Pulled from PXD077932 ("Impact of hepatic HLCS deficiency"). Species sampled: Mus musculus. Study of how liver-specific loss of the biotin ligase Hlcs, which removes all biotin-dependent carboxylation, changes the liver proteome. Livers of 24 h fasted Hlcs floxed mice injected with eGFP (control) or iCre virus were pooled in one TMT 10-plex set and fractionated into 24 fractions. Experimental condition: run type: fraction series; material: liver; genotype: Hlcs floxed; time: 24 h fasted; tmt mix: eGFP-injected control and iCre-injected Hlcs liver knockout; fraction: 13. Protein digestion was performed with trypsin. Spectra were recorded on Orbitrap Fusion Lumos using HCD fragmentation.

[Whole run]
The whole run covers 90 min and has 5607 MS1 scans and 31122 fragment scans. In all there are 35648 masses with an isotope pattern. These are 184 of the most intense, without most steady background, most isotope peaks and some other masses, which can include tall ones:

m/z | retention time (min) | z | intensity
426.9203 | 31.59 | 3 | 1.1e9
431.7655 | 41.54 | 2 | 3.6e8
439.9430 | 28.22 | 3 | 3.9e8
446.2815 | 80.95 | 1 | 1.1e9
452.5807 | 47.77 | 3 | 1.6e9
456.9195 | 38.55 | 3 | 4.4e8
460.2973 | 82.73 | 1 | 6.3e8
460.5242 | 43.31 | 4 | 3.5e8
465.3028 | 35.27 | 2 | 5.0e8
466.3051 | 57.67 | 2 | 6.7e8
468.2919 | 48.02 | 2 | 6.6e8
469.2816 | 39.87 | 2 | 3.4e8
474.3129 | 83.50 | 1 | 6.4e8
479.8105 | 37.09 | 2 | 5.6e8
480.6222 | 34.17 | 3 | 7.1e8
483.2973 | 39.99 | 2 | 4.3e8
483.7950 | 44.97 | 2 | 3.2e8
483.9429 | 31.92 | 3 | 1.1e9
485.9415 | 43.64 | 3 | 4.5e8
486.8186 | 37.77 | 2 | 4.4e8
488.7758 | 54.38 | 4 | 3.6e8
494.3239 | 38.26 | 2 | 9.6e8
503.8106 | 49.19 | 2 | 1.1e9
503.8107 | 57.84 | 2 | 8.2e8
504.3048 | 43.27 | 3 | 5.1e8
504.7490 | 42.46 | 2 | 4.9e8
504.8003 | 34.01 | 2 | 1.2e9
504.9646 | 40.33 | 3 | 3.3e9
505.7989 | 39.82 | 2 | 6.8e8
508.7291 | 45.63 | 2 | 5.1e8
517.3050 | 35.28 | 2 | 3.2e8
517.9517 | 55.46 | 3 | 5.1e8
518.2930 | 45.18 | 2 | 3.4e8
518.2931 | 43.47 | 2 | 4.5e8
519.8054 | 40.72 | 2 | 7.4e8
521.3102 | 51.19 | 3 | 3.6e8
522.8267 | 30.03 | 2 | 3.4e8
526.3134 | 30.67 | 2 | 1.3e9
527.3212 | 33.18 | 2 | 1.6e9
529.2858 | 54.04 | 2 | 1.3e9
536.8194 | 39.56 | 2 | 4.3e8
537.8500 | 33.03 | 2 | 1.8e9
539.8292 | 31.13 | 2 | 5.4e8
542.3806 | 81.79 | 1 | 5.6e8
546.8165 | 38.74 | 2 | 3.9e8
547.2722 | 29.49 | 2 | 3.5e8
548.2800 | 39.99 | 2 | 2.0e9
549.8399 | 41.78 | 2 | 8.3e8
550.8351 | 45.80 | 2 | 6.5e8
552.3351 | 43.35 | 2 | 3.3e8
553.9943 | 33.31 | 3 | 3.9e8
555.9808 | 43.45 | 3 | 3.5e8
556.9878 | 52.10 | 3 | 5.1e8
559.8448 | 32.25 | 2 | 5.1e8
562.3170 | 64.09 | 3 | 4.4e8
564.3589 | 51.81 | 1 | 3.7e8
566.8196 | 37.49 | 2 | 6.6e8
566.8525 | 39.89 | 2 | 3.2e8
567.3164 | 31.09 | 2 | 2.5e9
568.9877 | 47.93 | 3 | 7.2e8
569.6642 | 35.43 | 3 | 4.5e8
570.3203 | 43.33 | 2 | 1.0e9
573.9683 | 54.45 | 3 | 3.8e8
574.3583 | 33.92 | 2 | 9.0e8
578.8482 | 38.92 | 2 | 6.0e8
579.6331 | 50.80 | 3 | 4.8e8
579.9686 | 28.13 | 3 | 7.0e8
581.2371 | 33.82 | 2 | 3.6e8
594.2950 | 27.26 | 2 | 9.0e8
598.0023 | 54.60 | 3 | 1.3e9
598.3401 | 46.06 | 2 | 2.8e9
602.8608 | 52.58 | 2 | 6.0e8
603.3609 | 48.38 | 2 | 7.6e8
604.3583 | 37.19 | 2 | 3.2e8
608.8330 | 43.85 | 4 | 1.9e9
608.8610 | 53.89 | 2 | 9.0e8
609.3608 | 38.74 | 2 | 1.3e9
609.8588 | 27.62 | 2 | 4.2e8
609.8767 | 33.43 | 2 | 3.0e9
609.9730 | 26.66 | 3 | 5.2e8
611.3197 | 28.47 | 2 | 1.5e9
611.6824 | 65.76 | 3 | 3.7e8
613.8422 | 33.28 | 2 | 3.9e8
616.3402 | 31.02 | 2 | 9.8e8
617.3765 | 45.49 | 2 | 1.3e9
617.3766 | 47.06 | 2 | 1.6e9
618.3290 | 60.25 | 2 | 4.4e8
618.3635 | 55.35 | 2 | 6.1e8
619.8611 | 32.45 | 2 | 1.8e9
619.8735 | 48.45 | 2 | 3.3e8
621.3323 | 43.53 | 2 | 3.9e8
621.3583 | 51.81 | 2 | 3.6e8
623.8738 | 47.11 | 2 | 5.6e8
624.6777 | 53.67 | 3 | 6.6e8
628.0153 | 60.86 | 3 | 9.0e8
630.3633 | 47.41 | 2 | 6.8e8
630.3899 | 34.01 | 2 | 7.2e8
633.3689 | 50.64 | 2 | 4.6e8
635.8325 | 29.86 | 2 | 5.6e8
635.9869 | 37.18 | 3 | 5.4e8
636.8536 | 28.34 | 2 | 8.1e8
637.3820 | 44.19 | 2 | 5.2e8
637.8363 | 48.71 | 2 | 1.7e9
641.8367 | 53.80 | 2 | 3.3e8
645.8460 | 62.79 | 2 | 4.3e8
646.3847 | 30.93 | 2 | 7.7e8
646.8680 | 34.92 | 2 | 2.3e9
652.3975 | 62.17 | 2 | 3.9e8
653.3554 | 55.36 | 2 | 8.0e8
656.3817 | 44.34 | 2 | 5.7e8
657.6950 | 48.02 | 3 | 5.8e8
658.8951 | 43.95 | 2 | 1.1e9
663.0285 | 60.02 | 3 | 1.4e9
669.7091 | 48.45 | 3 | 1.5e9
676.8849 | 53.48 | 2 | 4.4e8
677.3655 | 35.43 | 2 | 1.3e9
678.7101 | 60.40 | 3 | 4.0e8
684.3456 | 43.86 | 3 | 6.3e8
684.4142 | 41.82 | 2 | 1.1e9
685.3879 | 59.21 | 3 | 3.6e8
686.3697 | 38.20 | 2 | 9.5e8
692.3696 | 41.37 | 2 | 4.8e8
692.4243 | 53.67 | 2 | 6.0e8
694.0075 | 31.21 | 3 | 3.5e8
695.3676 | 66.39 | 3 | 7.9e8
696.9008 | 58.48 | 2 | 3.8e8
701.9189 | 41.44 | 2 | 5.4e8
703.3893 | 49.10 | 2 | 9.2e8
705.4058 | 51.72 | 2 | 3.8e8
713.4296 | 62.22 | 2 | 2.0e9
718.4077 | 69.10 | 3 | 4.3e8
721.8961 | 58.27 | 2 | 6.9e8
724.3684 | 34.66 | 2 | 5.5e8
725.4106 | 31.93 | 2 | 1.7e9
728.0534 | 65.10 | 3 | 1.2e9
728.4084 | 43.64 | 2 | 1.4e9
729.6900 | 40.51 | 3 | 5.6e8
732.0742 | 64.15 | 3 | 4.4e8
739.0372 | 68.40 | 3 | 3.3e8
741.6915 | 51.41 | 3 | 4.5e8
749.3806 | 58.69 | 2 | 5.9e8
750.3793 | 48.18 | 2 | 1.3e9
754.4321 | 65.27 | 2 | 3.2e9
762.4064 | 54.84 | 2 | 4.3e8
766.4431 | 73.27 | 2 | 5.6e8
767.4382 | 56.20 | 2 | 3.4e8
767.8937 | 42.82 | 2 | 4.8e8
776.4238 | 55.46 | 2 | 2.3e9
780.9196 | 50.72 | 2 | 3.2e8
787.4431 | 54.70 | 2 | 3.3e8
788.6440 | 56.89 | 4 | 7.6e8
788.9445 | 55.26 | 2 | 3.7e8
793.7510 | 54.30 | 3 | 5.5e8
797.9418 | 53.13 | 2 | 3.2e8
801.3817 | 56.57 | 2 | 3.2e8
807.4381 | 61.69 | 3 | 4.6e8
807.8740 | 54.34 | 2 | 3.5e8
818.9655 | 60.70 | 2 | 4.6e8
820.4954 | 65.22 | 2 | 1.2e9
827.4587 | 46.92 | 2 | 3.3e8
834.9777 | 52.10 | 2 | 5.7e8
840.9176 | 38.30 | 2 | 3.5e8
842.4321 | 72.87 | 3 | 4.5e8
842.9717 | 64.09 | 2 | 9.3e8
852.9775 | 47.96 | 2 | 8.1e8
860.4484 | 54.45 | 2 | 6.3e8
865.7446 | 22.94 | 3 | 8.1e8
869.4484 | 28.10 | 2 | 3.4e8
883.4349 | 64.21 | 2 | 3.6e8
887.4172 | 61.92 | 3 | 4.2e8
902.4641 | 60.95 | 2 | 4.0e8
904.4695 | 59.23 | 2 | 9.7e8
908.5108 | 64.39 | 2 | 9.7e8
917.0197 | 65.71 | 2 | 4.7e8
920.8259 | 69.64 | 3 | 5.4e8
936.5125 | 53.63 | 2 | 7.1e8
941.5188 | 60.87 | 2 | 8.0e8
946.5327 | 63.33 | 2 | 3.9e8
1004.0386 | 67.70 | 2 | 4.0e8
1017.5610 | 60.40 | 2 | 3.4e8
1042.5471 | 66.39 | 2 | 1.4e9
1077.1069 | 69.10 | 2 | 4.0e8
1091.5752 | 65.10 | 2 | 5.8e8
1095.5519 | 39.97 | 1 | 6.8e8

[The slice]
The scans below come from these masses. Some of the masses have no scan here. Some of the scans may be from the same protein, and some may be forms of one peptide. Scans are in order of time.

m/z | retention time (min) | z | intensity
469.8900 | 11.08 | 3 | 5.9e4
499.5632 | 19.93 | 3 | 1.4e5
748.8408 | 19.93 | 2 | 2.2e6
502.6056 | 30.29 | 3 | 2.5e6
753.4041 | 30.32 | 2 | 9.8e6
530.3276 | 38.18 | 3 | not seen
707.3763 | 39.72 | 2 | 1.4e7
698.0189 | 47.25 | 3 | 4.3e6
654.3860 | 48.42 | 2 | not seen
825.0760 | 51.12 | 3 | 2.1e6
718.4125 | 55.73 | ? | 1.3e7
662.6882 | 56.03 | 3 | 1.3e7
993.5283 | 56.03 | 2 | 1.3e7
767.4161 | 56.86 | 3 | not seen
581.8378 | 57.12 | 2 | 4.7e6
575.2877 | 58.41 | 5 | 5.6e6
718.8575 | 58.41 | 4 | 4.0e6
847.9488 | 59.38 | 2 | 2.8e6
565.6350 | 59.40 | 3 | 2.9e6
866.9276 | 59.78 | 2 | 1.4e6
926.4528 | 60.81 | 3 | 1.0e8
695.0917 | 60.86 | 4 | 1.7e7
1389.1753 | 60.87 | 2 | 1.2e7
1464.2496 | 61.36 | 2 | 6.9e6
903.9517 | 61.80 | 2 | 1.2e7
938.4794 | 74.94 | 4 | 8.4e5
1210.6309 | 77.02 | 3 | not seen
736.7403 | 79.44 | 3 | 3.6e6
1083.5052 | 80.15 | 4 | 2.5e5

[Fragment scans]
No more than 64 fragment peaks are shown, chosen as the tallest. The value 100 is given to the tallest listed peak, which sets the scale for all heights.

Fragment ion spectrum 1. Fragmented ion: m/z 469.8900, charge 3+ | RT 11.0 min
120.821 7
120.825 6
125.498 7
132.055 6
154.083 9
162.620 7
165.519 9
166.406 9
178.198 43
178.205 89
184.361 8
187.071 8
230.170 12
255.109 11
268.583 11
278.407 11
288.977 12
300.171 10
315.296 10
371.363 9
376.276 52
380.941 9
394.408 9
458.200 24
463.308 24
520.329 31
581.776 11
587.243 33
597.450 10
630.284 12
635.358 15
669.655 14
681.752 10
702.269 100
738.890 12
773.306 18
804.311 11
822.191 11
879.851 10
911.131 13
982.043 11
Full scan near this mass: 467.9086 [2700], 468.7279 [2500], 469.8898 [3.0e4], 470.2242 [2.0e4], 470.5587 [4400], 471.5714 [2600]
Top candidate: DRGEEDADGSK[TMT6plex]
Est. probability: 99%
Annotation: 376.276 y1+, 463.308 y2+, 520.329 y3+, 635.358 y4+, 458.200 b4+, 587.243 b5+, 702.269 b6+, 773.306 b7+, 255.109 b2-NH3+, 187.071 internal-GE, 230.170 cleaved tag

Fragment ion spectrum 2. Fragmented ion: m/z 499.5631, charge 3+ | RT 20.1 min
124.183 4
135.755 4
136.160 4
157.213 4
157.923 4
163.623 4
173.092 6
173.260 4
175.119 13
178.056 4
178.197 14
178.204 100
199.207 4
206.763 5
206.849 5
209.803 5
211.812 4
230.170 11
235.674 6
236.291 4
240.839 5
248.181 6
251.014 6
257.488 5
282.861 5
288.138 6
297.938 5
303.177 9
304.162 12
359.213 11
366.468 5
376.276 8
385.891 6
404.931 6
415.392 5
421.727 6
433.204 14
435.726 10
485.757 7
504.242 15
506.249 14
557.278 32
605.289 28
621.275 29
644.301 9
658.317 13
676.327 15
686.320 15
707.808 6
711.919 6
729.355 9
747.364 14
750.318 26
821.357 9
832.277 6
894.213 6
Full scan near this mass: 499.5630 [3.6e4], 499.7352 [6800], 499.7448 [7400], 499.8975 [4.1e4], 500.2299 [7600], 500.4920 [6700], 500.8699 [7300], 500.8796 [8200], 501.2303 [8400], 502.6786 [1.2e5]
Top candidate: [TMT6plex]-EM[Oxidation]DEAATAEER
Est. probability: 99%
Annotation: 175.119 y1+, 304.162 y2+, 433.204 y3+, 504.242 y4+, 605.289 y5+, 676.327 y6+, 747.364 y7+, 359.213 b1+, 506.249 b2+, 621.275 b3+, 750.318 b4+, 821.357 b5+, 658.317 y6-H2O+, 729.355 y7-H2O+, 557.278 b3-CH4SO+, 686.320 b4-CH4SO+, 230.170 cleaved tag

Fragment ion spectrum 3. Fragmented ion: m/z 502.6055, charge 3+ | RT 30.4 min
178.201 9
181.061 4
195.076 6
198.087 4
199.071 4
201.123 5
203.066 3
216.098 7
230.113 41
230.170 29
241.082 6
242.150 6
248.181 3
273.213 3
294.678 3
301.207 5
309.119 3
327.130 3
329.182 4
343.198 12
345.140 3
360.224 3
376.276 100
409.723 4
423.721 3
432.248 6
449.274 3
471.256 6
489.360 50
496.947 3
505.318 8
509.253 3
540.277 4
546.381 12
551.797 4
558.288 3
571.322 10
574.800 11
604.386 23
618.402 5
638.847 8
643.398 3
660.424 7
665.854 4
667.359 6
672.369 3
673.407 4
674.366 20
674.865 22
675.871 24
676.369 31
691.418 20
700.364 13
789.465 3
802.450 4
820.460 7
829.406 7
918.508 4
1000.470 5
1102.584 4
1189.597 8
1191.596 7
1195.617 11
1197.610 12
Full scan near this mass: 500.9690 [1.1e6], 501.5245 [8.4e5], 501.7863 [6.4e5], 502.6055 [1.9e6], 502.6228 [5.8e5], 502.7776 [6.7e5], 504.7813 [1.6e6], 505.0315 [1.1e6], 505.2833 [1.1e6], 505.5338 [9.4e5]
Top candidate: TQIQSQESDLK[TMT6plex]
Est. probability: 99%
Annotation: 376.276 y1+, 489.360 y2+, 604.386 y3+, 691.418 y4+, 820.460 y5+, 638.847 y9++, 230.113 b2+, 343.198 b3+, 471.256 b4+, 558.288 b5+, 673.407 y4-H2O+, 802.450 y5-H2O+, 540.277 b5-H2O+, 198.087 internal-QS-H2O, 203.066 internal-SD, 216.098 internal-QS, 242.150 internal-QI, 327.130 internal-SQE-H2O, 329.182 internal-IQS, 345.140 internal-SQE, 230.170 cleaved tag

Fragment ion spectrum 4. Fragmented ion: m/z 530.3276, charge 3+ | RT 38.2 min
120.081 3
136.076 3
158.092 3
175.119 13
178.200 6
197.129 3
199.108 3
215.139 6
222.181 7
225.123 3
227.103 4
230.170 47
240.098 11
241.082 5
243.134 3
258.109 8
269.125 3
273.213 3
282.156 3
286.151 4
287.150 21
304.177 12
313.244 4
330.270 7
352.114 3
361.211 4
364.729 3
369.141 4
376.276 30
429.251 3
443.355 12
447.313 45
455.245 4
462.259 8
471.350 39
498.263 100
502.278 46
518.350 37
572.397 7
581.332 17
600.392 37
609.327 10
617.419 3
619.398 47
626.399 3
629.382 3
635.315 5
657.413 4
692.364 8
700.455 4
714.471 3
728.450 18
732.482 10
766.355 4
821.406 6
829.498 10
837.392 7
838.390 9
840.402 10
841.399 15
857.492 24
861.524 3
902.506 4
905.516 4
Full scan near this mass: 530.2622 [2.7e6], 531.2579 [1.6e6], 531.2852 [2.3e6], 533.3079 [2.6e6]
Top candidate: K[TMT6plex]IEQELTAAK[TMT6plex]
Est. probability: 98%
Annotation: 376.276 y1+, 447.313 y2+, 518.350 y3+, 619.398 y4+, 732.482 y5+, 861.524 y6+, 471.350 b2+, 600.392 b3+, 728.450 b4+, 364.729 b4++, 857.492 b5+, 429.251 b5++, 714.471 y5-H2O+, 330.270 a1+, 443.355 a2+, 572.397 a3+, 700.455 a4+, 829.498 a5+, 197.129 internal-LT-H2O, 215.139 internal-LT, 225.123 internal-IE-H2O, 240.098 internal-EQ-H2O, 243.134 internal-IE, 258.109 internal-EQ, 230.170 cleaved tag

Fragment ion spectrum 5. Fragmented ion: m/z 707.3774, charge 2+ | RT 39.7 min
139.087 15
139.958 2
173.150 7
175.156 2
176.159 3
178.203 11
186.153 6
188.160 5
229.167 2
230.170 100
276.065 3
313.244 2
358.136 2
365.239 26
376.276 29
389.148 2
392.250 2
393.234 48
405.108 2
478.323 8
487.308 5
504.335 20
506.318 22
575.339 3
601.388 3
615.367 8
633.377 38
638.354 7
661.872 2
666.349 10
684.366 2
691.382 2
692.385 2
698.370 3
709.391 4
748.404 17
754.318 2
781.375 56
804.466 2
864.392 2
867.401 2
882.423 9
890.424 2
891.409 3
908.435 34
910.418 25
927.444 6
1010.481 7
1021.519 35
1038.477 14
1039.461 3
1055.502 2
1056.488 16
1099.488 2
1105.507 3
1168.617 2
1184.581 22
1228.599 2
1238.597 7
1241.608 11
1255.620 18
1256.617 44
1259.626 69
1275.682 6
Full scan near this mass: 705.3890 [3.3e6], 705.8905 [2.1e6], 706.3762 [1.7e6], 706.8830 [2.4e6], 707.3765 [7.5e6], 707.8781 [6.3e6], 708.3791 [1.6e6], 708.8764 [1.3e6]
Top candidate: [TMT6plex]-YLC[Carbamidomethyl]DEQK[TMT6plex]
Est. probability: 99%
Annotation: 376.276 y1+, 504.335 y2+, 633.377 y3+, 748.404 y4+, 908.435 y5+, 1021.519 y6+, 393.234 b1+, 506.318 b2+, 666.349 b3+, 781.375 b4+, 910.418 b5+, 1038.477 b6+, 487.308 y2-NH3+, 615.367 y3-H2O+, 890.424 y5-H2O+, 891.409 y5-NH3+, 365.239 a1+, 478.323 a2+, 638.354 a3+, 882.423 a5+, 1010.481 a6+, 698.370 precursor-H2O++, 276.065 internal-C[Carbamidomethyl]D, 389.148 internal-LC[Carbamidomethyl]D, 405.108 internal-C[Carbamidomethyl]DE, 230.170 cleaved tag

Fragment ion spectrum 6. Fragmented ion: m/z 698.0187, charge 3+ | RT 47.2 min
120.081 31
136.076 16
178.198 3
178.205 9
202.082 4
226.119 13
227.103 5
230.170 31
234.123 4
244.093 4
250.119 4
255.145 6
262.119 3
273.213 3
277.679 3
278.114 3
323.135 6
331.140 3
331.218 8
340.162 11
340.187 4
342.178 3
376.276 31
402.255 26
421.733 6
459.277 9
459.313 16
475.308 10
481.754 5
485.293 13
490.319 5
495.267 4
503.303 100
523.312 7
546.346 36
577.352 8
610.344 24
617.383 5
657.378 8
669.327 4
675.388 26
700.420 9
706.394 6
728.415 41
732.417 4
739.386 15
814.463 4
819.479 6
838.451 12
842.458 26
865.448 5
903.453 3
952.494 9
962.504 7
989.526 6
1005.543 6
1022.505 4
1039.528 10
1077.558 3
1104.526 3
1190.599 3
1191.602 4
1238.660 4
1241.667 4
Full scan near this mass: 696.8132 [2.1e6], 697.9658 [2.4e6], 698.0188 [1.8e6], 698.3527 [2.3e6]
Top candidate: [TMT6plex]-TATPQNFSNYESM[Oxidation]K[TMT6plex]
Est. probability: 99%
Annotation: 376.276 y1+, 523.312 y2+, 610.344 y3+, 739.386 y4+, 331.218 b1+, 402.255 b2+, 503.303 b3+, 728.415 b5+, 842.458 b6+, 989.526 b7+, 1190.599 b9+, 459.313 y2-CH4SO+, 546.346 y3-CH4SO+, 675.388 y4-CH4SO+, 838.451 y5-CH4SO+, 952.494 y6-CH4SO+, 1039.528 y7-CH4SO+, 485.293 b3-H2O+, 475.308 a3+, 700.420 a5+, 814.463 a6+, 202.082 internal-SN, 226.119 internal-PQ, 234.123 internal-NF-CO, 250.119 internal-NY-CO, 262.119 internal-NF, 278.114 internal-NY, 340.162 internal-PQN, 120.081 Imm-F, 136.076 Imm-Y, 230.170 cleaved tag, 1191.602 b9+ M+1

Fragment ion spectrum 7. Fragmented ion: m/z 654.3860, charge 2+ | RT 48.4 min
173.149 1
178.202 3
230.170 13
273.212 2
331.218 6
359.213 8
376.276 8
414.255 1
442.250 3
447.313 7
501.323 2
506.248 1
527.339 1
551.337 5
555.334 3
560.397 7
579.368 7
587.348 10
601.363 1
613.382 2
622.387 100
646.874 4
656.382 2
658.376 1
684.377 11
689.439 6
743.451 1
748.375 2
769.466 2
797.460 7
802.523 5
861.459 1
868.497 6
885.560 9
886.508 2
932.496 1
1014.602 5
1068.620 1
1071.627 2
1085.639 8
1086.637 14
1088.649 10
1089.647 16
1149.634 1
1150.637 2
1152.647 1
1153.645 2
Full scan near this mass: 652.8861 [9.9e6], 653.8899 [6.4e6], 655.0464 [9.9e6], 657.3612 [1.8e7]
Top candidate: [TMT6plex]-EM[Oxidation]LELAK[TMT6plex]
Est. probability: 99%
Annotation: 376.276 y1+, 447.313 y2+, 560.397 y3+, 689.439 y4+, 802.523 y5+, 359.213 b1+, 506.248 b2+, 748.375 b4+, 861.459 b5+, 932.496 b6+, 885.560 y6-CH4SO+, 442.250 b2-CH4SO+, 555.334 b3-CH4SO+, 684.377 b4-CH4SO+, 797.460 b5-CH4SO+, 868.497 b6-CH4SO+, 331.218 a1+, 622.387 precursor-CH4SO++, 230.170 cleaved tag

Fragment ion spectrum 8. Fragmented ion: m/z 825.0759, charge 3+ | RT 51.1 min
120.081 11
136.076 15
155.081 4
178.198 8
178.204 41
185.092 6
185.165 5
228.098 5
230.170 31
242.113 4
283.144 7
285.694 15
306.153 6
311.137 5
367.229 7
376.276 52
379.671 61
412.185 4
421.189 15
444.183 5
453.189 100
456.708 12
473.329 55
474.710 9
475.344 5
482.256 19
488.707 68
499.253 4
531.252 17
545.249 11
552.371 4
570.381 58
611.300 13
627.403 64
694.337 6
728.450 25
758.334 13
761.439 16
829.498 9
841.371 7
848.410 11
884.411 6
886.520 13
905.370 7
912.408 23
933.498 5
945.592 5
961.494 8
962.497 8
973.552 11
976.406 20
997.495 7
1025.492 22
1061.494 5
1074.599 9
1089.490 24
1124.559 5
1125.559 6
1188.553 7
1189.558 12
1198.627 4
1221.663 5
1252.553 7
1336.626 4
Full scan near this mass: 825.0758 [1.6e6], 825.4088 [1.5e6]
Top candidate: [TMT6plex]-HDEM[Oxidation]M[Oxidation]AIYFTSGTTGPPK[TMT6plex]
Est. probability: 99%
Annotation: 376.276 y1+, 473.329 y2+, 570.381 y3+, 285.694 y3++, 627.403 y4+, 728.450 y5+, 829.498 y6+, 886.520 y7+, 973.552 y8+, 1074.599 y9+, 1221.663 y10+, 367.229 b1+, 482.256 b2+, 611.300 b3+, 306.153 b3++, 758.334 b4+, 379.671 b4++, 905.370 b5+, 453.189 b5++, 976.406 b6+, 488.707 b6++, 1089.490 b7+, 545.249 b7++, 1252.553 b8+, 552.371 y3-H2O+, 694.337 b4-CH4SO+, 841.371 b5-CH4SO+, 444.183 b5-H2O++, 912.408 b6-CH4SO+, 1025.492 b7-CH4SO+, 1188.553 b8-CH4SO+, 1061.494 a7+, 155.081 internal-GP, 283.144 internal-YF-CO, 311.137 internal-YF, 412.185 internal-YFT, 120.081 Imm-F, 136.076 Imm-Y, 230.170 cleaved tag

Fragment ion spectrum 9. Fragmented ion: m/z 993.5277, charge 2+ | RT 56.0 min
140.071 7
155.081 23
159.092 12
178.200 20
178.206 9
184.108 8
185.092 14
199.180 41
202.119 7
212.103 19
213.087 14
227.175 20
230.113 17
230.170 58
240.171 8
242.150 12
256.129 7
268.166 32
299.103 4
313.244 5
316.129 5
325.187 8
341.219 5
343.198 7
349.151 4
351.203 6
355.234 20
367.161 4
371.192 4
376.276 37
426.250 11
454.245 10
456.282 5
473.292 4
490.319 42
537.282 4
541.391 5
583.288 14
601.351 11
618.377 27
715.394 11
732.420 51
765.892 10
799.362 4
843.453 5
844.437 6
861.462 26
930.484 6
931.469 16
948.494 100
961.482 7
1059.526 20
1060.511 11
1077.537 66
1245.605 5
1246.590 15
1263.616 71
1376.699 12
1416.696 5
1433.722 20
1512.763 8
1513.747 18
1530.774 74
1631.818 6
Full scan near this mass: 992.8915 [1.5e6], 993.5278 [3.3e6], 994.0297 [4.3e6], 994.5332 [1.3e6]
Top candidate: IIQTPGLWESENQNK[TMT6plex]
Est. probability: 99%
Annotation: 376.276 y1+, 490.319 y2+, 618.377 y3+, 732.420 y4+, 861.462 y5+, 948.494 y6+, 1077.537 y7+, 1263.616 y8+, 1376.699 y9+, 1433.722 y10+, 1530.774 y11+, 765.892 y11++, 1631.818 y12+, 227.175 b2+, 355.234 b3+, 456.282 b4+, 473.292 y2-NH3+, 601.351 y3-NH3+, 715.394 y4-NH3+, 843.453 y5-H2O+, 844.437 y5-NH3+, 930.484 y6-H2O+, 931.469 y6-NH3+, 1059.526 y7-H2O+, 1060.511 y7-NH3+, 1245.605 y8-H2O+, 1246.590 y8-NH3+, 1416.696 y10-NH3+, 1512.763 y11-H2O+, 1513.747 y11-NH3+, 199.180 a2+, 155.081 internal-PG, 202.119 internal-QT-CO, 212.103 internal-QT-H2O, 230.113 internal-QT, 242.150 internal-IQ, 256.129 internal-TPG, 268.166 internal-PGL, 316.129 internal-WE, 325.187 internal-IQT-H2O, 343.198 internal-IQT, 454.245 internal-PGLW, 583.288 internal-PGLWE, 159.092 Imm-W, 230.170 cleaved tag

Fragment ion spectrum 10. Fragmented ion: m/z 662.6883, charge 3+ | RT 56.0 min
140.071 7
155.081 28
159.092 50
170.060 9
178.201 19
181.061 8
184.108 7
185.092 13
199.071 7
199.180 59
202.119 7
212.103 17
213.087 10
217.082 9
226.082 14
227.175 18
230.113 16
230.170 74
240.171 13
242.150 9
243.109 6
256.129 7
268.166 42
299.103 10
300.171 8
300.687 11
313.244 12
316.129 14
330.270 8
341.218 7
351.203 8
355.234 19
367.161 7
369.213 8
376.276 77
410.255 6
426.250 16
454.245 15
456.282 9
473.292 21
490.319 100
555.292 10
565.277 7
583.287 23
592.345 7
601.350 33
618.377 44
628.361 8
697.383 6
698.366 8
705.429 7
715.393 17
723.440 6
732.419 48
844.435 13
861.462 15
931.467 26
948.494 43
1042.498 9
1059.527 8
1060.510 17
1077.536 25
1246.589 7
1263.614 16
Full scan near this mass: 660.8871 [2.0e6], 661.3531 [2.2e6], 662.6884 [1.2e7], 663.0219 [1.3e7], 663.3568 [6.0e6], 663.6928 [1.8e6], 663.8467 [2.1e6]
Same neutral mass as scan 9, in a different charge state and at about the same time. The peaks in common include that scan's y1+, y2+, y3+, y4+, y5+, y6+, y7+ and y8+.
Top candidate: IIQTPGLWESENQNK[TMT6plex]
Est. probability: 99%
Annotation: 376.276 y1+, 490.319 y2+, 618.377 y3+, 732.419 y4+, 861.462 y5+, 948.494 y6+, 1077.536 y7+, 1263.614 y8+, 227.175 b2+, 355.234 b3+, 456.282 b4+, 723.440 b7+, 473.292 y2-NH3+, 601.350 y3-NH3+, 715.393 y4-NH3+, 844.435 y5-NH3+, 931.467 y6-NH3+, 1059.527 y7-H2O+, 1060.510 y7-NH3+, 1246.589 y8-NH3+, 592.345 b6-H2O+, 705.429 b7-H2O+, 199.180 a2+, 155.081 internal-PG, 199.071 internal-ES-H2O, 202.119 internal-QT-CO, 212.103 internal-QT-H2O, 217.082 internal-ES, 230.113 internal-QT, 242.150 internal-IQ, 243.109 internal-NQ, 256.129 internal-TPG, 268.166 internal-PGL, 300.171 internal-LW, 316.129 internal-WE, 369.213 internal-TPGL, 454.245 internal-PGLW, 583.287 internal-PGLWE, 159.092 Imm-W, 230.170 cleaved tag

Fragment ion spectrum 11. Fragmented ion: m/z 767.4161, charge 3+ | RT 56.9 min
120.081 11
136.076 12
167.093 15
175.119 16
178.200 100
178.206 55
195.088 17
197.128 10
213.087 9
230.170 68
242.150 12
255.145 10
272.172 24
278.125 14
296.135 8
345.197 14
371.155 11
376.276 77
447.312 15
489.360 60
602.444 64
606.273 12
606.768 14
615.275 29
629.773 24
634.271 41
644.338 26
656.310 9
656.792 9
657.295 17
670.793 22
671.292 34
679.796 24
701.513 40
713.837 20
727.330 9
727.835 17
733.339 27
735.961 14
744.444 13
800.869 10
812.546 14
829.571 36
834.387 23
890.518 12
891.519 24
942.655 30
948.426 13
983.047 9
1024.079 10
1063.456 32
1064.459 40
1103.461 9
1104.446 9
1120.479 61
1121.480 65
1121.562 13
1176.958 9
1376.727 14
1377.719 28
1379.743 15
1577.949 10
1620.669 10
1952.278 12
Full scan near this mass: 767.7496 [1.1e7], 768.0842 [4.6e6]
Top candidate: [TMT6plex]-DC[Carbamidomethyl]EVTNDGHTIQVILK[TMT6plex]
Est. probability: 99%
Annotation: 376.276 y1+, 489.360 y2+, 602.444 y3+, 701.513 y4+, 829.571 y5+, 942.655 y6+, 345.197 b1+, 634.271 b3+, 733.339 b4+, 834.387 b5+, 948.426 b6+, 1063.456 b7+, 1120.479 b8+, 679.796 b10++, 812.546 y5-NH3+, 1103.461 b8-NH3+, 670.793 b10-H2O++, 727.330 b11-H2O++, 606.273 a3+, 167.093 internal-GH-CO, 195.088 internal-GH, 242.150 internal-IQ, 278.125 internal-GHT-H2O, 296.135 internal-GHT, 230.170 cleaved tag, 671.292 b10-H2O++ M+1, 1064.459 b7+ M+1, 1121.480 b8+ M+1

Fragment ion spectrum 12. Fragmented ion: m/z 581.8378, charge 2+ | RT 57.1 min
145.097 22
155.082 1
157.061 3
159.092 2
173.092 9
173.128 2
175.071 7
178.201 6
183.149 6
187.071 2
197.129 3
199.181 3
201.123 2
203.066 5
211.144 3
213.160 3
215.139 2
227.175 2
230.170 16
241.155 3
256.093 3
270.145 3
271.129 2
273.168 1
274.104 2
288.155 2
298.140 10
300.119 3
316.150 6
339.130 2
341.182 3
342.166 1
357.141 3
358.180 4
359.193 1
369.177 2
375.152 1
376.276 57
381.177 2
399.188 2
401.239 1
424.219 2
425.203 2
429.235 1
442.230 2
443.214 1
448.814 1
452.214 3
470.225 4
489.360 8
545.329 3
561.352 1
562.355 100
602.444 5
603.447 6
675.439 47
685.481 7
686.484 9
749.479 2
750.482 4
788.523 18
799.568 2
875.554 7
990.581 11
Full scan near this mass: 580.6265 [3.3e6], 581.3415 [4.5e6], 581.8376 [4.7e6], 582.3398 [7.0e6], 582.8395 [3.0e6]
Top candidate: ESASLLWK[TMT6plex]
Est. probability: 99%
Annotation: 376.276 y1+, 562.355 y2+, 675.439 y3+, 788.523 y4+, 875.554 y5+, 375.152 b4+, 545.329 y2-NH3+, 357.141 b4-H2O+, 470.225 b5-H2O+, 173.128 internal-SL-CO, 199.181 internal-LL-CO, 201.123 internal-SL, 227.175 internal-LL, 359.193 internal-SASL, 159.092 Imm-W, 230.170 cleaved tag

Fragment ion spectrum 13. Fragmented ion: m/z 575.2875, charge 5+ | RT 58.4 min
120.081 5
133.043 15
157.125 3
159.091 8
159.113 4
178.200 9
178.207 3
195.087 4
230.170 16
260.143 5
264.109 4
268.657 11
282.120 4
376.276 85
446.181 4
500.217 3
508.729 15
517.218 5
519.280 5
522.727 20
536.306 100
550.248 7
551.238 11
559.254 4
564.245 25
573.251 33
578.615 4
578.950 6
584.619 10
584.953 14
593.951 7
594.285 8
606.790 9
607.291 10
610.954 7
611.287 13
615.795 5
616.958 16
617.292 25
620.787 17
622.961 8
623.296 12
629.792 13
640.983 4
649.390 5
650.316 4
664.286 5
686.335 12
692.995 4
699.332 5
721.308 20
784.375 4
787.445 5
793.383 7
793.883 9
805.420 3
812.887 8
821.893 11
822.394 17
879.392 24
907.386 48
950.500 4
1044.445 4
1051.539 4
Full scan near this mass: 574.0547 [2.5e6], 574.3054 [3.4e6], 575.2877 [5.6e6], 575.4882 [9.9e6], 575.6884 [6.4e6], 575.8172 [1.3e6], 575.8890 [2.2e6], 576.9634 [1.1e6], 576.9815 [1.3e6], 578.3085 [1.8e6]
Top candidate: RC[Carbamidomethyl]EAFGWHTIIVDGHSVEELC[Carbamidomethyl]K[TMT6plex]
Est. probability: 99%
Annotation: 376.276 y1+, 536.306 y2+, 268.657 y2++, 649.390 y3+, 446.181 b3+, 517.218 b4+, 664.286 b5+, 721.308 b6+, 907.386 b7+, 1044.445 b8+, 522.727 b8++, 573.251 b9++, 629.792 b10++, 686.335 b11++, 793.383 b13++, 821.893 b14++, 593.951 b15+++, 622.961 b16+++, 519.280 y2-NH3+, 260.143 y2-NH3++, 564.245 b9-H2O++, 620.787 b10-H2O++, 784.375 b13-H2O++, 812.887 b14-H2O++, 879.392 a7+, 195.087 internal-GH, 264.109 internal-GHS-H2O, 282.120 internal-GHS, 120.081 Imm-F, 133.043 Imm-C(cam), 159.091 Imm-W, 230.170 cleaved tag, 594.285 b15+++ M+1, 623.296 b16+++ M+1, 793.883 b13++ M+1, 822.394 b14++ M+1

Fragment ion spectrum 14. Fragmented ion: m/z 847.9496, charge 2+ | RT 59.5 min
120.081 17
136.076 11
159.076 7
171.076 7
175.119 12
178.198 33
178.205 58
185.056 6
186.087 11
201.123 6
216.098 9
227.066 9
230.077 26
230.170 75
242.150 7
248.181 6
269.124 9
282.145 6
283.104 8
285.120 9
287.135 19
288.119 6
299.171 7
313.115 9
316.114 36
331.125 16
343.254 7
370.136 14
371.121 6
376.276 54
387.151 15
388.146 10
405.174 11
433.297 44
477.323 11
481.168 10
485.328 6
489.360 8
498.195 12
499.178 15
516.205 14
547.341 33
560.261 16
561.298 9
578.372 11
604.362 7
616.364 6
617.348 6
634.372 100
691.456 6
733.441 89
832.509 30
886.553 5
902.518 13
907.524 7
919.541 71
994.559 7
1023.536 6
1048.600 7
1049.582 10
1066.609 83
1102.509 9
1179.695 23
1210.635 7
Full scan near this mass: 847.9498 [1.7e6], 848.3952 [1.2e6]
Top candidate: DNTGQIFSVVSNGK[TMT6plex]
Est. probability: 99%
Annotation: 376.276 y1+, 433.297 y2+, 547.341 y3+, 634.372 y4+, 733.441 y5+, 832.509 y6+, 919.541 y7+, 1066.609 y8+, 1179.695 y9+, 230.077 b2+, 331.125 b3+, 388.146 b4+, 516.205 b5+, 616.364 y4-H2O+, 617.348 y4-NH3+, 902.518 y7-NH3+, 1048.600 y8-H2O+, 1049.582 y8-NH3+, 313.115 b3-H2O+, 370.136 b4-H2O+, 371.121 b4-NH3+, 498.195 b5-H2O+, 499.178 b5-NH3+, 159.076 internal-TG, 186.087 internal-GQ, 216.098 internal-NT, 242.150 internal-QI, 269.124 internal-TGQ-H2O, 287.135 internal-TGQ, 299.171 internal-GQI, 120.081 Imm-F, 230.170 cleaved tag

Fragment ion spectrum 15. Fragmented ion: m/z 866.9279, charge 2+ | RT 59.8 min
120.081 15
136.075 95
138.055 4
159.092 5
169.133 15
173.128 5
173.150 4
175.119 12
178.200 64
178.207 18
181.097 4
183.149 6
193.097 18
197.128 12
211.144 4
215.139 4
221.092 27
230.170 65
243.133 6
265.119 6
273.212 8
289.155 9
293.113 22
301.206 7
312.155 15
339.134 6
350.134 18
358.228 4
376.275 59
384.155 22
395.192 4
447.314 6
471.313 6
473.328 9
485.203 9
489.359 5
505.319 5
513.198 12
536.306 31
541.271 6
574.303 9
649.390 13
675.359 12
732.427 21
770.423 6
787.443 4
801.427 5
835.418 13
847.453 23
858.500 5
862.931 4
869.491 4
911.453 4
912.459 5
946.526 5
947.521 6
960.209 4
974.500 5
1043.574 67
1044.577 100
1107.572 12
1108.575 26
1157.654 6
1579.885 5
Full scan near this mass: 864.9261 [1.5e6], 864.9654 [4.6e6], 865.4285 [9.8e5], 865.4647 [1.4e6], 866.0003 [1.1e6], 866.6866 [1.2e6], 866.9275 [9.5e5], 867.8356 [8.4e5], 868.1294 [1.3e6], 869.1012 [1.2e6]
Top candidate: YGYEIPVDM[Oxidation]LC[Carbamidomethyl]K[TMT6plex]
Est. probability: 99%
Annotation: 376.275 y1+, 536.306 y2+, 649.390 y3+, 911.453 y5+, 1107.572 y7+, 675.359 y9++, 221.092 b2+, 384.155 b3+, 513.198 b4+, 732.427 y4-CH4SO+, 847.453 y5-CH4SO+, 946.526 y6-CH4SO+, 1043.574 y7-CH4SO+, 193.097 a2+, 485.203 a4+, 312.155 internal-PVD, 350.134 internal-GYE, 136.075 Imm-Y, 230.170 cleaved tag

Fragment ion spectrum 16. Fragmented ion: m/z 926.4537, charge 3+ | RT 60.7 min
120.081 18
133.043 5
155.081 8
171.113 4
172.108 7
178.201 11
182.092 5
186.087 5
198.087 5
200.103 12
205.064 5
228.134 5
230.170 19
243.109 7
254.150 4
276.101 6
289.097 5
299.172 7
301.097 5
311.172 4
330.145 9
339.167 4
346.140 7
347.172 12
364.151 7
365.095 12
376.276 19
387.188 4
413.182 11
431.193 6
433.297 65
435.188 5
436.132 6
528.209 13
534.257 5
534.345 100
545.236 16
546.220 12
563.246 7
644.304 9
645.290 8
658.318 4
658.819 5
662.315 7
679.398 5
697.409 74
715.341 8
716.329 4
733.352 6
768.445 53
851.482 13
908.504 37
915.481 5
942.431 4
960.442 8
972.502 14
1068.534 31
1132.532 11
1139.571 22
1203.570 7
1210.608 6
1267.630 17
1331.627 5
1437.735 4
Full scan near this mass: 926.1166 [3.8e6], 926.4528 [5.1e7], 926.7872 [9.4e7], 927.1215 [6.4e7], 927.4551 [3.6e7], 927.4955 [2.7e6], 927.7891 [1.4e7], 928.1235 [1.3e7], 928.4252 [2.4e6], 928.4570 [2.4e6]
Top candidate: QAFTDVATGSLGQGLGAAC[Carbamidomethyl]GM[Oxidation]AYTGK[TMT6plex]
Est. probability: 99%
Annotation: 376.276 y1+, 433.297 y2+, 534.345 y3+, 697.409 y4+, 768.445 y5+, 915.481 y6+, 972.502 y7+, 1132.532 y8+, 1203.570 y9+, 1331.627 y11+, 200.103 b2+, 347.172 b3+, 563.246 b5+, 662.315 b6+, 733.352 b7+, 679.398 y4-H2O+, 851.482 y6-CH4SO+, 908.504 y7-CH4SO+, 1068.534 y8-CH4SO+, 1139.571 y9-CH4SO+, 1210.608 y10-CH4SO+, 1267.630 y11-CH4SO+, 1437.735 y13-CH4SO+, 182.092 b2-H2O+, 330.145 b3-NH3+, 431.193 b4-NH3+, 545.236 b5-H2O+, 546.220 b5-NH3+, 644.304 b6-H2O+, 645.290 b6-NH3+, 715.341 b7-H2O+, 716.329 b7-NH3+, 960.442 b10-H2O+, 172.108 a2+, 171.113 internal-VA, 186.087 internal-GQ, 205.064 internal-GM[Oxidation], 228.134 internal-GLG, 243.109 internal-GQG, 276.101 internal-GM[Oxidation]A, 289.097 internal-AC[Carbamidomethyl]G, 299.172 internal-LGQ, 346.140 internal-FTD-H2O, 364.151 internal-FTD, 365.095 internal-C[Carbamidomethyl]GM[Oxidation], 387.188 internal-TDVA, 435.188 internal-AFTD, 436.132 internal-AC[Carbamidomethyl]GM[Oxidation], 120.081 Imm-F, 133.043 Imm-C(cam), 230.170 cleaved tag

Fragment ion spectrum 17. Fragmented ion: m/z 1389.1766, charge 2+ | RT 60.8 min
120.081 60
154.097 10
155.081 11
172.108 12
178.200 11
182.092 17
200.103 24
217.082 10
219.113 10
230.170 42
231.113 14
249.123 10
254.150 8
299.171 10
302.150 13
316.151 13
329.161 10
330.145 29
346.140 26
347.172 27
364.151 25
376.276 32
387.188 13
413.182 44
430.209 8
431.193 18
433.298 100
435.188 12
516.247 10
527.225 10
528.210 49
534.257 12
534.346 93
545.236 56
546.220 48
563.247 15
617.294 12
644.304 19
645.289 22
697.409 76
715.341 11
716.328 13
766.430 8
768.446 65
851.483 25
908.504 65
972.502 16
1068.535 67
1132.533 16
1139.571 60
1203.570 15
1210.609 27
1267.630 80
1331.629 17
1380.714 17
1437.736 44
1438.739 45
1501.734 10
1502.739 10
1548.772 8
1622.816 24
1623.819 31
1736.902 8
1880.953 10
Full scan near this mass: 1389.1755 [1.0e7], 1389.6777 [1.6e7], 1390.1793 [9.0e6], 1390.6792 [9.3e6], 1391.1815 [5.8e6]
The same neutral mass as scan 16, at another charge and at about the same time. Shared peaks include scan 16's y2+, y3+, y4+, y5+, y7+, y8+, y9+ and y11+.
Top candidate: QAFTDVATGSLGQGLGAAC[Carbamidomethyl]GM[Oxidation]AYTGK[TMT6plex]
Est. probability: 99%
Annotation: 376.276 y1+, 433.298 y2+, 534.346 y3+, 697.409 y4+, 768.446 y5+, 972.502 y7+, 1132.533 y8+, 1203.570 y9+, 1331.629 y11+, 1501.734 y13+, 200.103 b2+, 347.172 b3+, 563.247 b5+, 851.483 y6-CH4SO+, 908.504 y7-CH4SO+, 1068.535 y8-CH4SO+, 1139.571 y9-CH4SO+, 1210.609 y10-CH4SO+, 1267.630 y11-CH4SO+, 1380.714 y12-CH4SO+, 1437.736 y13-CH4SO+, 1622.816 y15-CH4SO+, 182.092 b2-H2O+, 329.161 b3-H2O+, 330.145 b3-NH3+, 430.209 b4-H2O+, 431.193 b4-NH3+, 545.236 b5-H2O+, 546.220 b5-NH3+, 644.304 b6-H2O+, 645.289 b6-NH3+, 715.341 b7-H2O+, 716.328 b7-NH3+, 172.108 a2+, 217.082 internal-TD, 219.113 internal-AF, 231.113 internal-FT-H2O, 249.123 internal-FT, 299.171 internal-LGQ, 316.151 internal-TDV, 346.140 internal-FTD-H2O, 364.151 internal-FTD, 387.188 internal-TDVA, 435.188 internal-AFTD, 120.081 Imm-F, 230.170 cleaved tag, 1438.739 y13-CH4SO+ M+1, 1502.739 y13+ M+1, 1623.819 y15-CH4SO+ M+1

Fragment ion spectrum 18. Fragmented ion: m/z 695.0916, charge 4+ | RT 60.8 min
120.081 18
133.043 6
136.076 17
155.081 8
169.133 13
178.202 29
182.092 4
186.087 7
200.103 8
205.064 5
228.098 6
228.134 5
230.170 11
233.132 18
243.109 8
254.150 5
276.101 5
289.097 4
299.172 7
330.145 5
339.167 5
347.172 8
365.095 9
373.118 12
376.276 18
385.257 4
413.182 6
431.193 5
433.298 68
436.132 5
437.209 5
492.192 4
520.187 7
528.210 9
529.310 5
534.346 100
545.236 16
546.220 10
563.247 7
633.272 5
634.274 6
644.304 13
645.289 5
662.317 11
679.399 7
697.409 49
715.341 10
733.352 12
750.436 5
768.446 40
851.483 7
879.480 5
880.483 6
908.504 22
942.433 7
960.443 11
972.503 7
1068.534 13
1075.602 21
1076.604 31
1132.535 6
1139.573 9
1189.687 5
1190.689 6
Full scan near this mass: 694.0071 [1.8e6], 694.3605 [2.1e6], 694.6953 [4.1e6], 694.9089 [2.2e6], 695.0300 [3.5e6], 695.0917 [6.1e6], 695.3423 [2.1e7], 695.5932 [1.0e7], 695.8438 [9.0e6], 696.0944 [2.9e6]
Same neutral mass as scan 17, at another charge and at about the same time. The peaks in common include that scan's b5+, y1+, y2+, y3+, y4+, y5+, y7+ and y8+.
Top candidate: QAFTDVATGSLGQGLGAAC[Carbamidomethyl]GM[Oxidation]AYTGK[TMT6plex]
Est. probability: 90%
Annotation: 376.276 y1+, 433.298 y2+, 534.346 y3+, 697.409 y4+, 768.446 y5+, 972.503 y7+, 1132.535 y8+, 200.103 b2+, 347.172 b3+, 563.247 b5+, 662.317 b6+, 733.352 b7+, 679.399 y4-H2O+, 750.436 y5-H2O+, 851.483 y6-CH4SO+, 908.504 y7-CH4SO+, 1068.534 y8-CH4SO+, 1139.573 y9-CH4SO+, 182.092 b2-H2O+, 330.145 b3-NH3+, 431.193 b4-NH3+, 545.236 b5-H2O+, 546.220 b5-NH3+, 644.304 b6-H2O+, 645.289 b6-NH3+, 715.341 b7-H2O+, 960.443 b10-H2O+, 186.087 internal-GQ, 205.064 internal-GM[Oxidation], 228.134 internal-GLG, 243.109 internal-GQG, 276.101 internal-GM[Oxidation]A, 289.097 internal-AC[Carbamidomethyl]G, 299.172 internal-LGQ, 365.095 internal-C[Carbamidomethyl]GM[Oxidation], 436.132 internal-AC[Carbamidomethyl]GM[Oxidation], 120.081 Imm-F, 133.043 Imm-C(cam), 136.076 Imm-Y, 230.170 cleaved tag

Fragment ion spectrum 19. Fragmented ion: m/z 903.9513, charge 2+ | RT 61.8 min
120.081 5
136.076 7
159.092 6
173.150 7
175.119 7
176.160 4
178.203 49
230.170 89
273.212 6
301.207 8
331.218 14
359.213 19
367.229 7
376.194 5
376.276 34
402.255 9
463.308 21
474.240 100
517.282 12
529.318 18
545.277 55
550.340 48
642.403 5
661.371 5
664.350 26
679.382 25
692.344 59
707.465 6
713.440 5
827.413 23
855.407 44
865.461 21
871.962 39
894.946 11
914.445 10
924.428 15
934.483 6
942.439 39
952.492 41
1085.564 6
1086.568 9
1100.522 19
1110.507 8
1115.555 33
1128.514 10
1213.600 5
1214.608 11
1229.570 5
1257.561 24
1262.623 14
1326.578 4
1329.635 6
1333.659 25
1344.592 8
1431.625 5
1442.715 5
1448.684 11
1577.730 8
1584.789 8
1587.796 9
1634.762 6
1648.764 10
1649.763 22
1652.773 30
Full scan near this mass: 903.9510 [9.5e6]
Top candidate: [TMT6plex]-EDAFYSWESSK[TMT6plex]
Est. probability: 99%
Annotation: 376.276 y1+, 463.308 y2+, 550.340 y3+, 679.382 y4+, 865.461 y5+, 952.492 y6+, 1115.555 y7+, 1262.623 y8+, 1333.659 y9+, 1448.684 y10+, 359.213 b1+, 474.240 b2+, 545.277 b3+, 692.344 b4+, 855.407 b5+, 942.439 b6+, 1128.514 b7+, 1257.561 b8+, 1344.592 b9+, 1431.625 b10+, 661.371 y4-H2O+, 934.483 y6-H2O+, 924.428 b6-H2O+, 1110.507 b7-H2O+, 1326.578 b9-H2O+, 331.218 a1+, 517.282 a3+, 664.350 a4+, 827.413 a5+, 914.445 a6+, 1100.522 a7+, 1229.570 a8+, 894.946 precursor-H2O++, 120.081 Imm-F, 136.076 Imm-Y, 159.092 Imm-W, 230.170 cleaved tag

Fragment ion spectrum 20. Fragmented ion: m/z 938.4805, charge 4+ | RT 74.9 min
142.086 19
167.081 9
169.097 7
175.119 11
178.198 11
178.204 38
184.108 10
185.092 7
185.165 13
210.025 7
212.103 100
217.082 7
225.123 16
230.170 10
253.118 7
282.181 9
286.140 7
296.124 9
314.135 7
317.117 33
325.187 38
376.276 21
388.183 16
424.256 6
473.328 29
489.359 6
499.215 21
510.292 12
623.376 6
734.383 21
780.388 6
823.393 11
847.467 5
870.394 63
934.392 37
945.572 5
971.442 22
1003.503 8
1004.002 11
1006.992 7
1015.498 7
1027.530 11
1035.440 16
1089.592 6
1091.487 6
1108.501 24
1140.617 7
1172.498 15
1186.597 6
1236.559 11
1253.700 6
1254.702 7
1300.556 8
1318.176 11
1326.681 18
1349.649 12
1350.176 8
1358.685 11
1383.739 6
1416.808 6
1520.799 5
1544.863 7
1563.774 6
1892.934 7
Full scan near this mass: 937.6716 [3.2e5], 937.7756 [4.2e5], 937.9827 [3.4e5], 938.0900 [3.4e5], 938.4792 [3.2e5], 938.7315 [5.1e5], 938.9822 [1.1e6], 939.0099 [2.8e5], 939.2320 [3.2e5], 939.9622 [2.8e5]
Top candidate: VIPNLPSEGQPALVEIHSLETLLQHTPEQEEM[Oxidation]R
Est. probability: 85%
Annotation: 175.119 y1+, 934.392 y7+, 1035.440 y8+, 1172.498 y9+, 1300.556 y10+, 1358.685 y23++, 424.256 b4+, 971.442 y8-CH4SO+, 1108.501 y9-CH4SO+, 1236.559 y10-CH4SO+, 1349.649 y11-CH4SO+, 1563.774 y13-CH4SO+, 870.394 y14-NH3++, 1892.934 y16-CH4SO+, 1326.681 y23-CH4SO++, 1350.176 y23-NH3++, 185.165 a2+, 282.181 internal-PAL, 296.124 internal-PSE-H2O, 314.135 internal-PSE, 325.187 internal-IPN, 499.215 internal-PSEGQ, 510.292 internal-PALVE, 623.376 internal-PALVEI

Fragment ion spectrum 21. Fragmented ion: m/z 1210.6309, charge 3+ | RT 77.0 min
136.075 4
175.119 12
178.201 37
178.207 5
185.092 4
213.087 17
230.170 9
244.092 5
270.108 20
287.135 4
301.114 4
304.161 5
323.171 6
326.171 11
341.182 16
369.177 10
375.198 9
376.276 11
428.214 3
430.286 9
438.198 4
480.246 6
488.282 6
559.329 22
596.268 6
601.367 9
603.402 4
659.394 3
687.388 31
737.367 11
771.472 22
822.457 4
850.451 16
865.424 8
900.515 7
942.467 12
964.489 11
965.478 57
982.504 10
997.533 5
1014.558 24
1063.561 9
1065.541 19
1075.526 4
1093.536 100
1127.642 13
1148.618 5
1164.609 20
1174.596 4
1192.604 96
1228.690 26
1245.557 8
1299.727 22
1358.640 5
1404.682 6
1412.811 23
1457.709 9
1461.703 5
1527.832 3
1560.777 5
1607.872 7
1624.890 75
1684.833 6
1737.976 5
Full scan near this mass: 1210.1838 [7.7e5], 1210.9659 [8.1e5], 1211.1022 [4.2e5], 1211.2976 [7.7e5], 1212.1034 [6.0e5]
Top candidate: [TMT6plex]-SLEQYDQVPDGVSGTSLPDLATLNEGILLAER
Est. probability: 99%
Annotation: 175.119 y1+, 304.161 y2+, 375.198 y3+, 488.282 y4+, 601.367 y5+, 771.472 y7+, 900.515 y8+, 1014.558 y9+, 1127.642 y10+, 1228.690 y11+, 1299.727 y12+, 1412.811 y13+, 1527.832 y14+, 1624.890 y15+, 1737.976 y16+, 430.286 b2+, 559.329 b3+, 687.388 b4+, 850.451 b5+, 965.478 b6+, 1093.536 b7+, 1192.604 b8+, 1404.682 b10+, 1461.703 b11+, 1560.777 b12+, 287.135 y2-NH3+, 997.533 y9-NH3+, 1607.872 y15-NH3+, 1075.526 b7-H2O+, 1174.596 b8-H2O+, 659.394 a4+, 822.457 a5+, 1065.541 a7+, 1164.609 a8+, 185.092 internal-PD-CO, 213.087 internal-PD, 244.092 internal-DQ, 270.108 internal-PDG, 301.114 internal-NEG, 326.171 internal-LPD, 369.177 internal-VPDG, 136.075 Imm-Y, 230.170 cleaved tag
Apparently also in the isolation window: [TMT6plex]-AGYTDQVVIGMDVAASEFYR (2+, m/z 1211.10): 737.367 b5+, 865.424 b6+, 942.467 y8+, 964.489 b7+, 1063.561 b8+, 1245.557 y11+, 1358.640 y12+, 1457.709 y13+, 1684.833 y15+

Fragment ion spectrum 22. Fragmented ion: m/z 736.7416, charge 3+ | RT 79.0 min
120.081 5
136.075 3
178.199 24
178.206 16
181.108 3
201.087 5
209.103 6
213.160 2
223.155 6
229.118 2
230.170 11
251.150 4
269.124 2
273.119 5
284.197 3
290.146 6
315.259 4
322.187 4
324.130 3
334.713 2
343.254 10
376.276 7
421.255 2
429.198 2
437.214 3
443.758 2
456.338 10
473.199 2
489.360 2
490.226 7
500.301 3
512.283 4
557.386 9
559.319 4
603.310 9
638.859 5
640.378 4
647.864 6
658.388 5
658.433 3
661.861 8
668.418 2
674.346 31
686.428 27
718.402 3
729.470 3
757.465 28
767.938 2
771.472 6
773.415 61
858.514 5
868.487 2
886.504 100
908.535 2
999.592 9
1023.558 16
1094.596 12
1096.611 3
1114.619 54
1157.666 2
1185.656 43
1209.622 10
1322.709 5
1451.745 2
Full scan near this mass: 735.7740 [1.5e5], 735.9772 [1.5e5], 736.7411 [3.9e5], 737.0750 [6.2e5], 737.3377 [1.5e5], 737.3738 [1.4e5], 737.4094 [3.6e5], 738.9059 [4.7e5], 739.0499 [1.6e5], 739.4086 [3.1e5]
Top candidate: [TMT6plex]-ILTEAEIDAHLVALAERD
Est. probability: 99%
Annotation: 290.146 y2+, 490.226 y4+, 603.310 y5+, 674.346 y6+, 773.415 y7+, 443.758 y8++, 1023.558 y9+, 512.283 y9++, 1094.596 y10+, 1209.622 y11+, 1451.745 y13+, 343.254 b1+, 456.338 b2+, 557.386 b3+, 686.428 b4+, 757.465 b5+, 886.504 b6+, 999.592 b7+, 1114.619 b8+, 1185.656 b9+, 1322.709 b10+, 661.861 b10++, 718.402 b11++, 767.938 b12++, 273.119 y2-NH3+, 473.199 y4-NH3+, 668.418 b4-H2O+, 1096.611 b8-H2O+, 315.259 a1+, 658.433 a4+, 729.470 a5+, 858.514 a6+, 1157.666 a9+, 181.108 internal-AH-CO, 201.087 internal-EA, 209.103 internal-AH, 213.160 internal-LV, 223.155 internal-HL-CO, 229.118 internal-ID, 251.150 internal-HL, 284.197 internal-LVA, 322.187 internal-AHL, 324.130 internal-DAH, 421.255 internal-AHLV, 429.198 internal-AEID, 437.214 internal-IDAH, 230.170 cleaved tag

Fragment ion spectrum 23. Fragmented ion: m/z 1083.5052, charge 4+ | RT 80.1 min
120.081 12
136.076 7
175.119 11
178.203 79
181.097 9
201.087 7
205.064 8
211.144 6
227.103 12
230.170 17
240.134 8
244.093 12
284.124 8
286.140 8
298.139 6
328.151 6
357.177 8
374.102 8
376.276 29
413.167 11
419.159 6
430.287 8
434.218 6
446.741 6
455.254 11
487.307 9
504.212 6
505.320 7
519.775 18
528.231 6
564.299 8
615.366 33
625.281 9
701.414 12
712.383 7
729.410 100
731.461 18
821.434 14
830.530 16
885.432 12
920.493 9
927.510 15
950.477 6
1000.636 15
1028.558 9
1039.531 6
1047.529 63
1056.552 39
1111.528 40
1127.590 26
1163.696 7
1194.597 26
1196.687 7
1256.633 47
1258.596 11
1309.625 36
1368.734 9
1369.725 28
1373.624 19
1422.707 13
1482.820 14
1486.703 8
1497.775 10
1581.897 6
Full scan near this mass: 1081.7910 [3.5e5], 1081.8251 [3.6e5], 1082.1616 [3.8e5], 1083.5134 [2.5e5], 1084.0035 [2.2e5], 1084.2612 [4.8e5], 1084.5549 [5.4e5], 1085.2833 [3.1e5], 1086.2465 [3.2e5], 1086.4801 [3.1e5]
Top candidate: [TMT6plex]-SLGQNPTEAELQDM[Oxidation]INEVDADGNGTIDFPEFLTMM[Oxidation]AR
Est. probability: 50%
Could also be: [TMT6plex]-SLGQNPTEAELQDM[Oxidation]INEVDADGNGTIDFPEFLTM[Oxidation]MAR, 40%
Annotation under the best match: 175.119 y1+, 625.281 y5+, 885.432 y7+, 1111.528 y9+, 1258.596 y10+, 1373.624 y11+, 1486.703 y12+, 430.287 b2+, 487.307 b3+, 615.366 b4+, 729.410 b5+, 927.510 b7+, 1056.552 b8+, 1127.590 b9+, 1256.633 b10+, 1369.725 b11+, 1497.775 b12+, 821.434 y7-CH4SO+, 434.218 y7-H2O++, 950.477 y8-CH4SO+, 1047.529 y9-CH4SO+, 1194.597 y10-CH4SO+, 1309.625 y11-CH4SO+, 1422.707 y12-CH4SO+, 712.383 b5-NH3+, 1039.531 b8-NH3+, 701.414 a5+, 1028.558 a8+, 201.087 internal-EA, 227.103 internal-PE, 244.093 internal-QD, 286.140 internal-VDA, 328.151 internal-PTE, 357.177 internal-LQD, 504.212 internal-LQDM[Oxidation], 528.231 internal-PTEAE, 120.081 Imm-F, 230.170 cleaved tag

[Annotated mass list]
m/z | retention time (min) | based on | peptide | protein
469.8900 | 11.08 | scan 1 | DRGEEDADGSK[TMT6plex] | Eif4g1
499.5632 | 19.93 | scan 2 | [TMT6plex]-EM[Oxidation]DEAATAEER | Eif4g1
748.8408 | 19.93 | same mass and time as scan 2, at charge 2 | [TMT6plex]-EM[Oxidation]DEAATAEER | Eif4g1
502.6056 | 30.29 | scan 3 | TQIQSQESDLK[TMT6plex] | Eps15l1
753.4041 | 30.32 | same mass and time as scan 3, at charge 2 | TQIQSQESDLK[TMT6plex] | Eps15l1
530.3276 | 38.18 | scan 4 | K[TMT6plex]IEQELTAAK[TMT6plex] | Chmp4b
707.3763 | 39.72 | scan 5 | [TMT6plex]-YLC[Carbamidomethyl]DEQK[TMT6plex] | Eif4g1
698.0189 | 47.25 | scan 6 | [TMT6plex]-TATPQNFSNYESM[Oxidation]K[TMT6plex] | Acsm3
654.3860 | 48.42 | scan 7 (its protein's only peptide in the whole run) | [TMT6plex]-EM[Oxidation]LELAK[TMT6plex] | Psmd14 (rests on one peptide)
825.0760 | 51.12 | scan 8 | [TMT6plex]-HDEM[Oxidation]M[Oxidation]AIYFTSGTTGPPK[TMT6plex] | Acsm3
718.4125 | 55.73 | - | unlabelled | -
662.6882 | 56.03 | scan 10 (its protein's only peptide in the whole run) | IIQTPGLWESENQNK[TMT6plex] | Rab18 (rests on one peptide)
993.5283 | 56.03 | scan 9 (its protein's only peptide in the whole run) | IIQTPGLWESENQNK[TMT6plex] | Rab18 (rests on one peptide)
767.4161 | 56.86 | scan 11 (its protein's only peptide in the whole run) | [TMT6plex]-DC[Carbamidomethyl]EVTNDGHTIQVILK[TMT6plex] | Ca8 (rests on one peptide)
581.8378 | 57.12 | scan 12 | ESASLLWK[TMT6plex] | Sec16a
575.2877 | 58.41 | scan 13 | RC[Carbamidomethyl]EAFGWHTIIVDGHSVEELC[Carbamidomethyl]K[TMT6plex] | Tkt
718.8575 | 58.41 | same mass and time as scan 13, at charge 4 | RC[Carbamidomethyl]EAFGWHTIIVDGHSVEELC[Carbamidomethyl]K[TMT6plex] | Tkt
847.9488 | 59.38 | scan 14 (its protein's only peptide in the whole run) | DNTGQIFSVVSNGK[TMT6plex] | Thbs1 (rests on one peptide)
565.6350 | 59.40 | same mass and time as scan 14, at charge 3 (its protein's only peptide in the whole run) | DNTGQIFSVVSNGK[TMT6plex] | Thbs1 (rests on one peptide)
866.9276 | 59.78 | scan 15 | YGYEIPVDM[Oxidation]LC[Carbamidomethyl]K[TMT6plex] | Psma6
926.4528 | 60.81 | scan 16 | QAFTDVATGSLGQGLGAAC[Carbamidomethyl]GM[Oxidation]AYTGK[TMT6plex] | Tkt
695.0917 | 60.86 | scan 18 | QAFTDVATGSLGQGLGAAC[Carbamidomethyl]GM[Oxidation]AYTGK[TMT6plex] | Tkt
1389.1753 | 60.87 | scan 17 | QAFTDVATGSLGQGLGAAC[Carbamidomethyl]GM[Oxidation]AYTGK[TMT6plex] | Tkt
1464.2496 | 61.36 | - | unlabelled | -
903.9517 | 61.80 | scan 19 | [TMT6plex]-EDAFYSWESSK[TMT6plex] | Eif4g1
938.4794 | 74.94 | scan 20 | VIPNLPSEGQPALVEIHSLETLLQHTPEQEEM[Oxidation]R | Sec16a
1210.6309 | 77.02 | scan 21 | [TMT6plex]-SLEQYDQVPDGVSGTSLPDLATLNEGILLAER | Eps15l1
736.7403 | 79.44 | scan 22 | [TMT6plex]-ILTEAEIDAHLVALAERD | Psma6
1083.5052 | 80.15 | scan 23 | [TMT6plex]-SLGQNPTEAELQDM[Oxidation]INEVDADGNGTIDFPEFLTMM[Oxidation]AR (site uncertain) | Calm1

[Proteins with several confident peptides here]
- Scans 1, 2, 5 and 19: 4 peptides of Eukaryotic translation initiation factor 4 gamma 1 (Eif4g1, Q6NZJ6). These scans cover residues 750-760, 871-881, 1514-1520 and 1557-1567 of its 1600 residues.
- Scans 3 and 21: 2 peptides of Epidermal growth factor receptor substrate 15-like 1 (Eps15l1, Q60902). These scans cover residues 480-490 and 558-589 of its 907 residues.
- Scans 6 and 8: 2 peptides of Acyl-coenzyme A synthetase ACSM3, mitochondrial (Acsm3, Q3UNX5). These scans cover residues 28-41 and 220-237 of its 580 residues.
- Scans 12 and 20: 2 peptides of Protein transport protein Sec16A (Sec16a, E9QAT4). These scans cover residues 1478-1510 and 1547-1554 of its 2357 residues.
- Scans 13, 16, 17 and 18: 2 peptides of Transketolase (Tkt, P40142). These scans cover residues 115-140 and 205-226 of its 623 residues.
- Scans 15 and 22: 2 peptides of Proteasome subunit alpha type-6 (Psma6, Q9QUM9). These scans cover residues 105-116 and 229-246 of its 246 residues.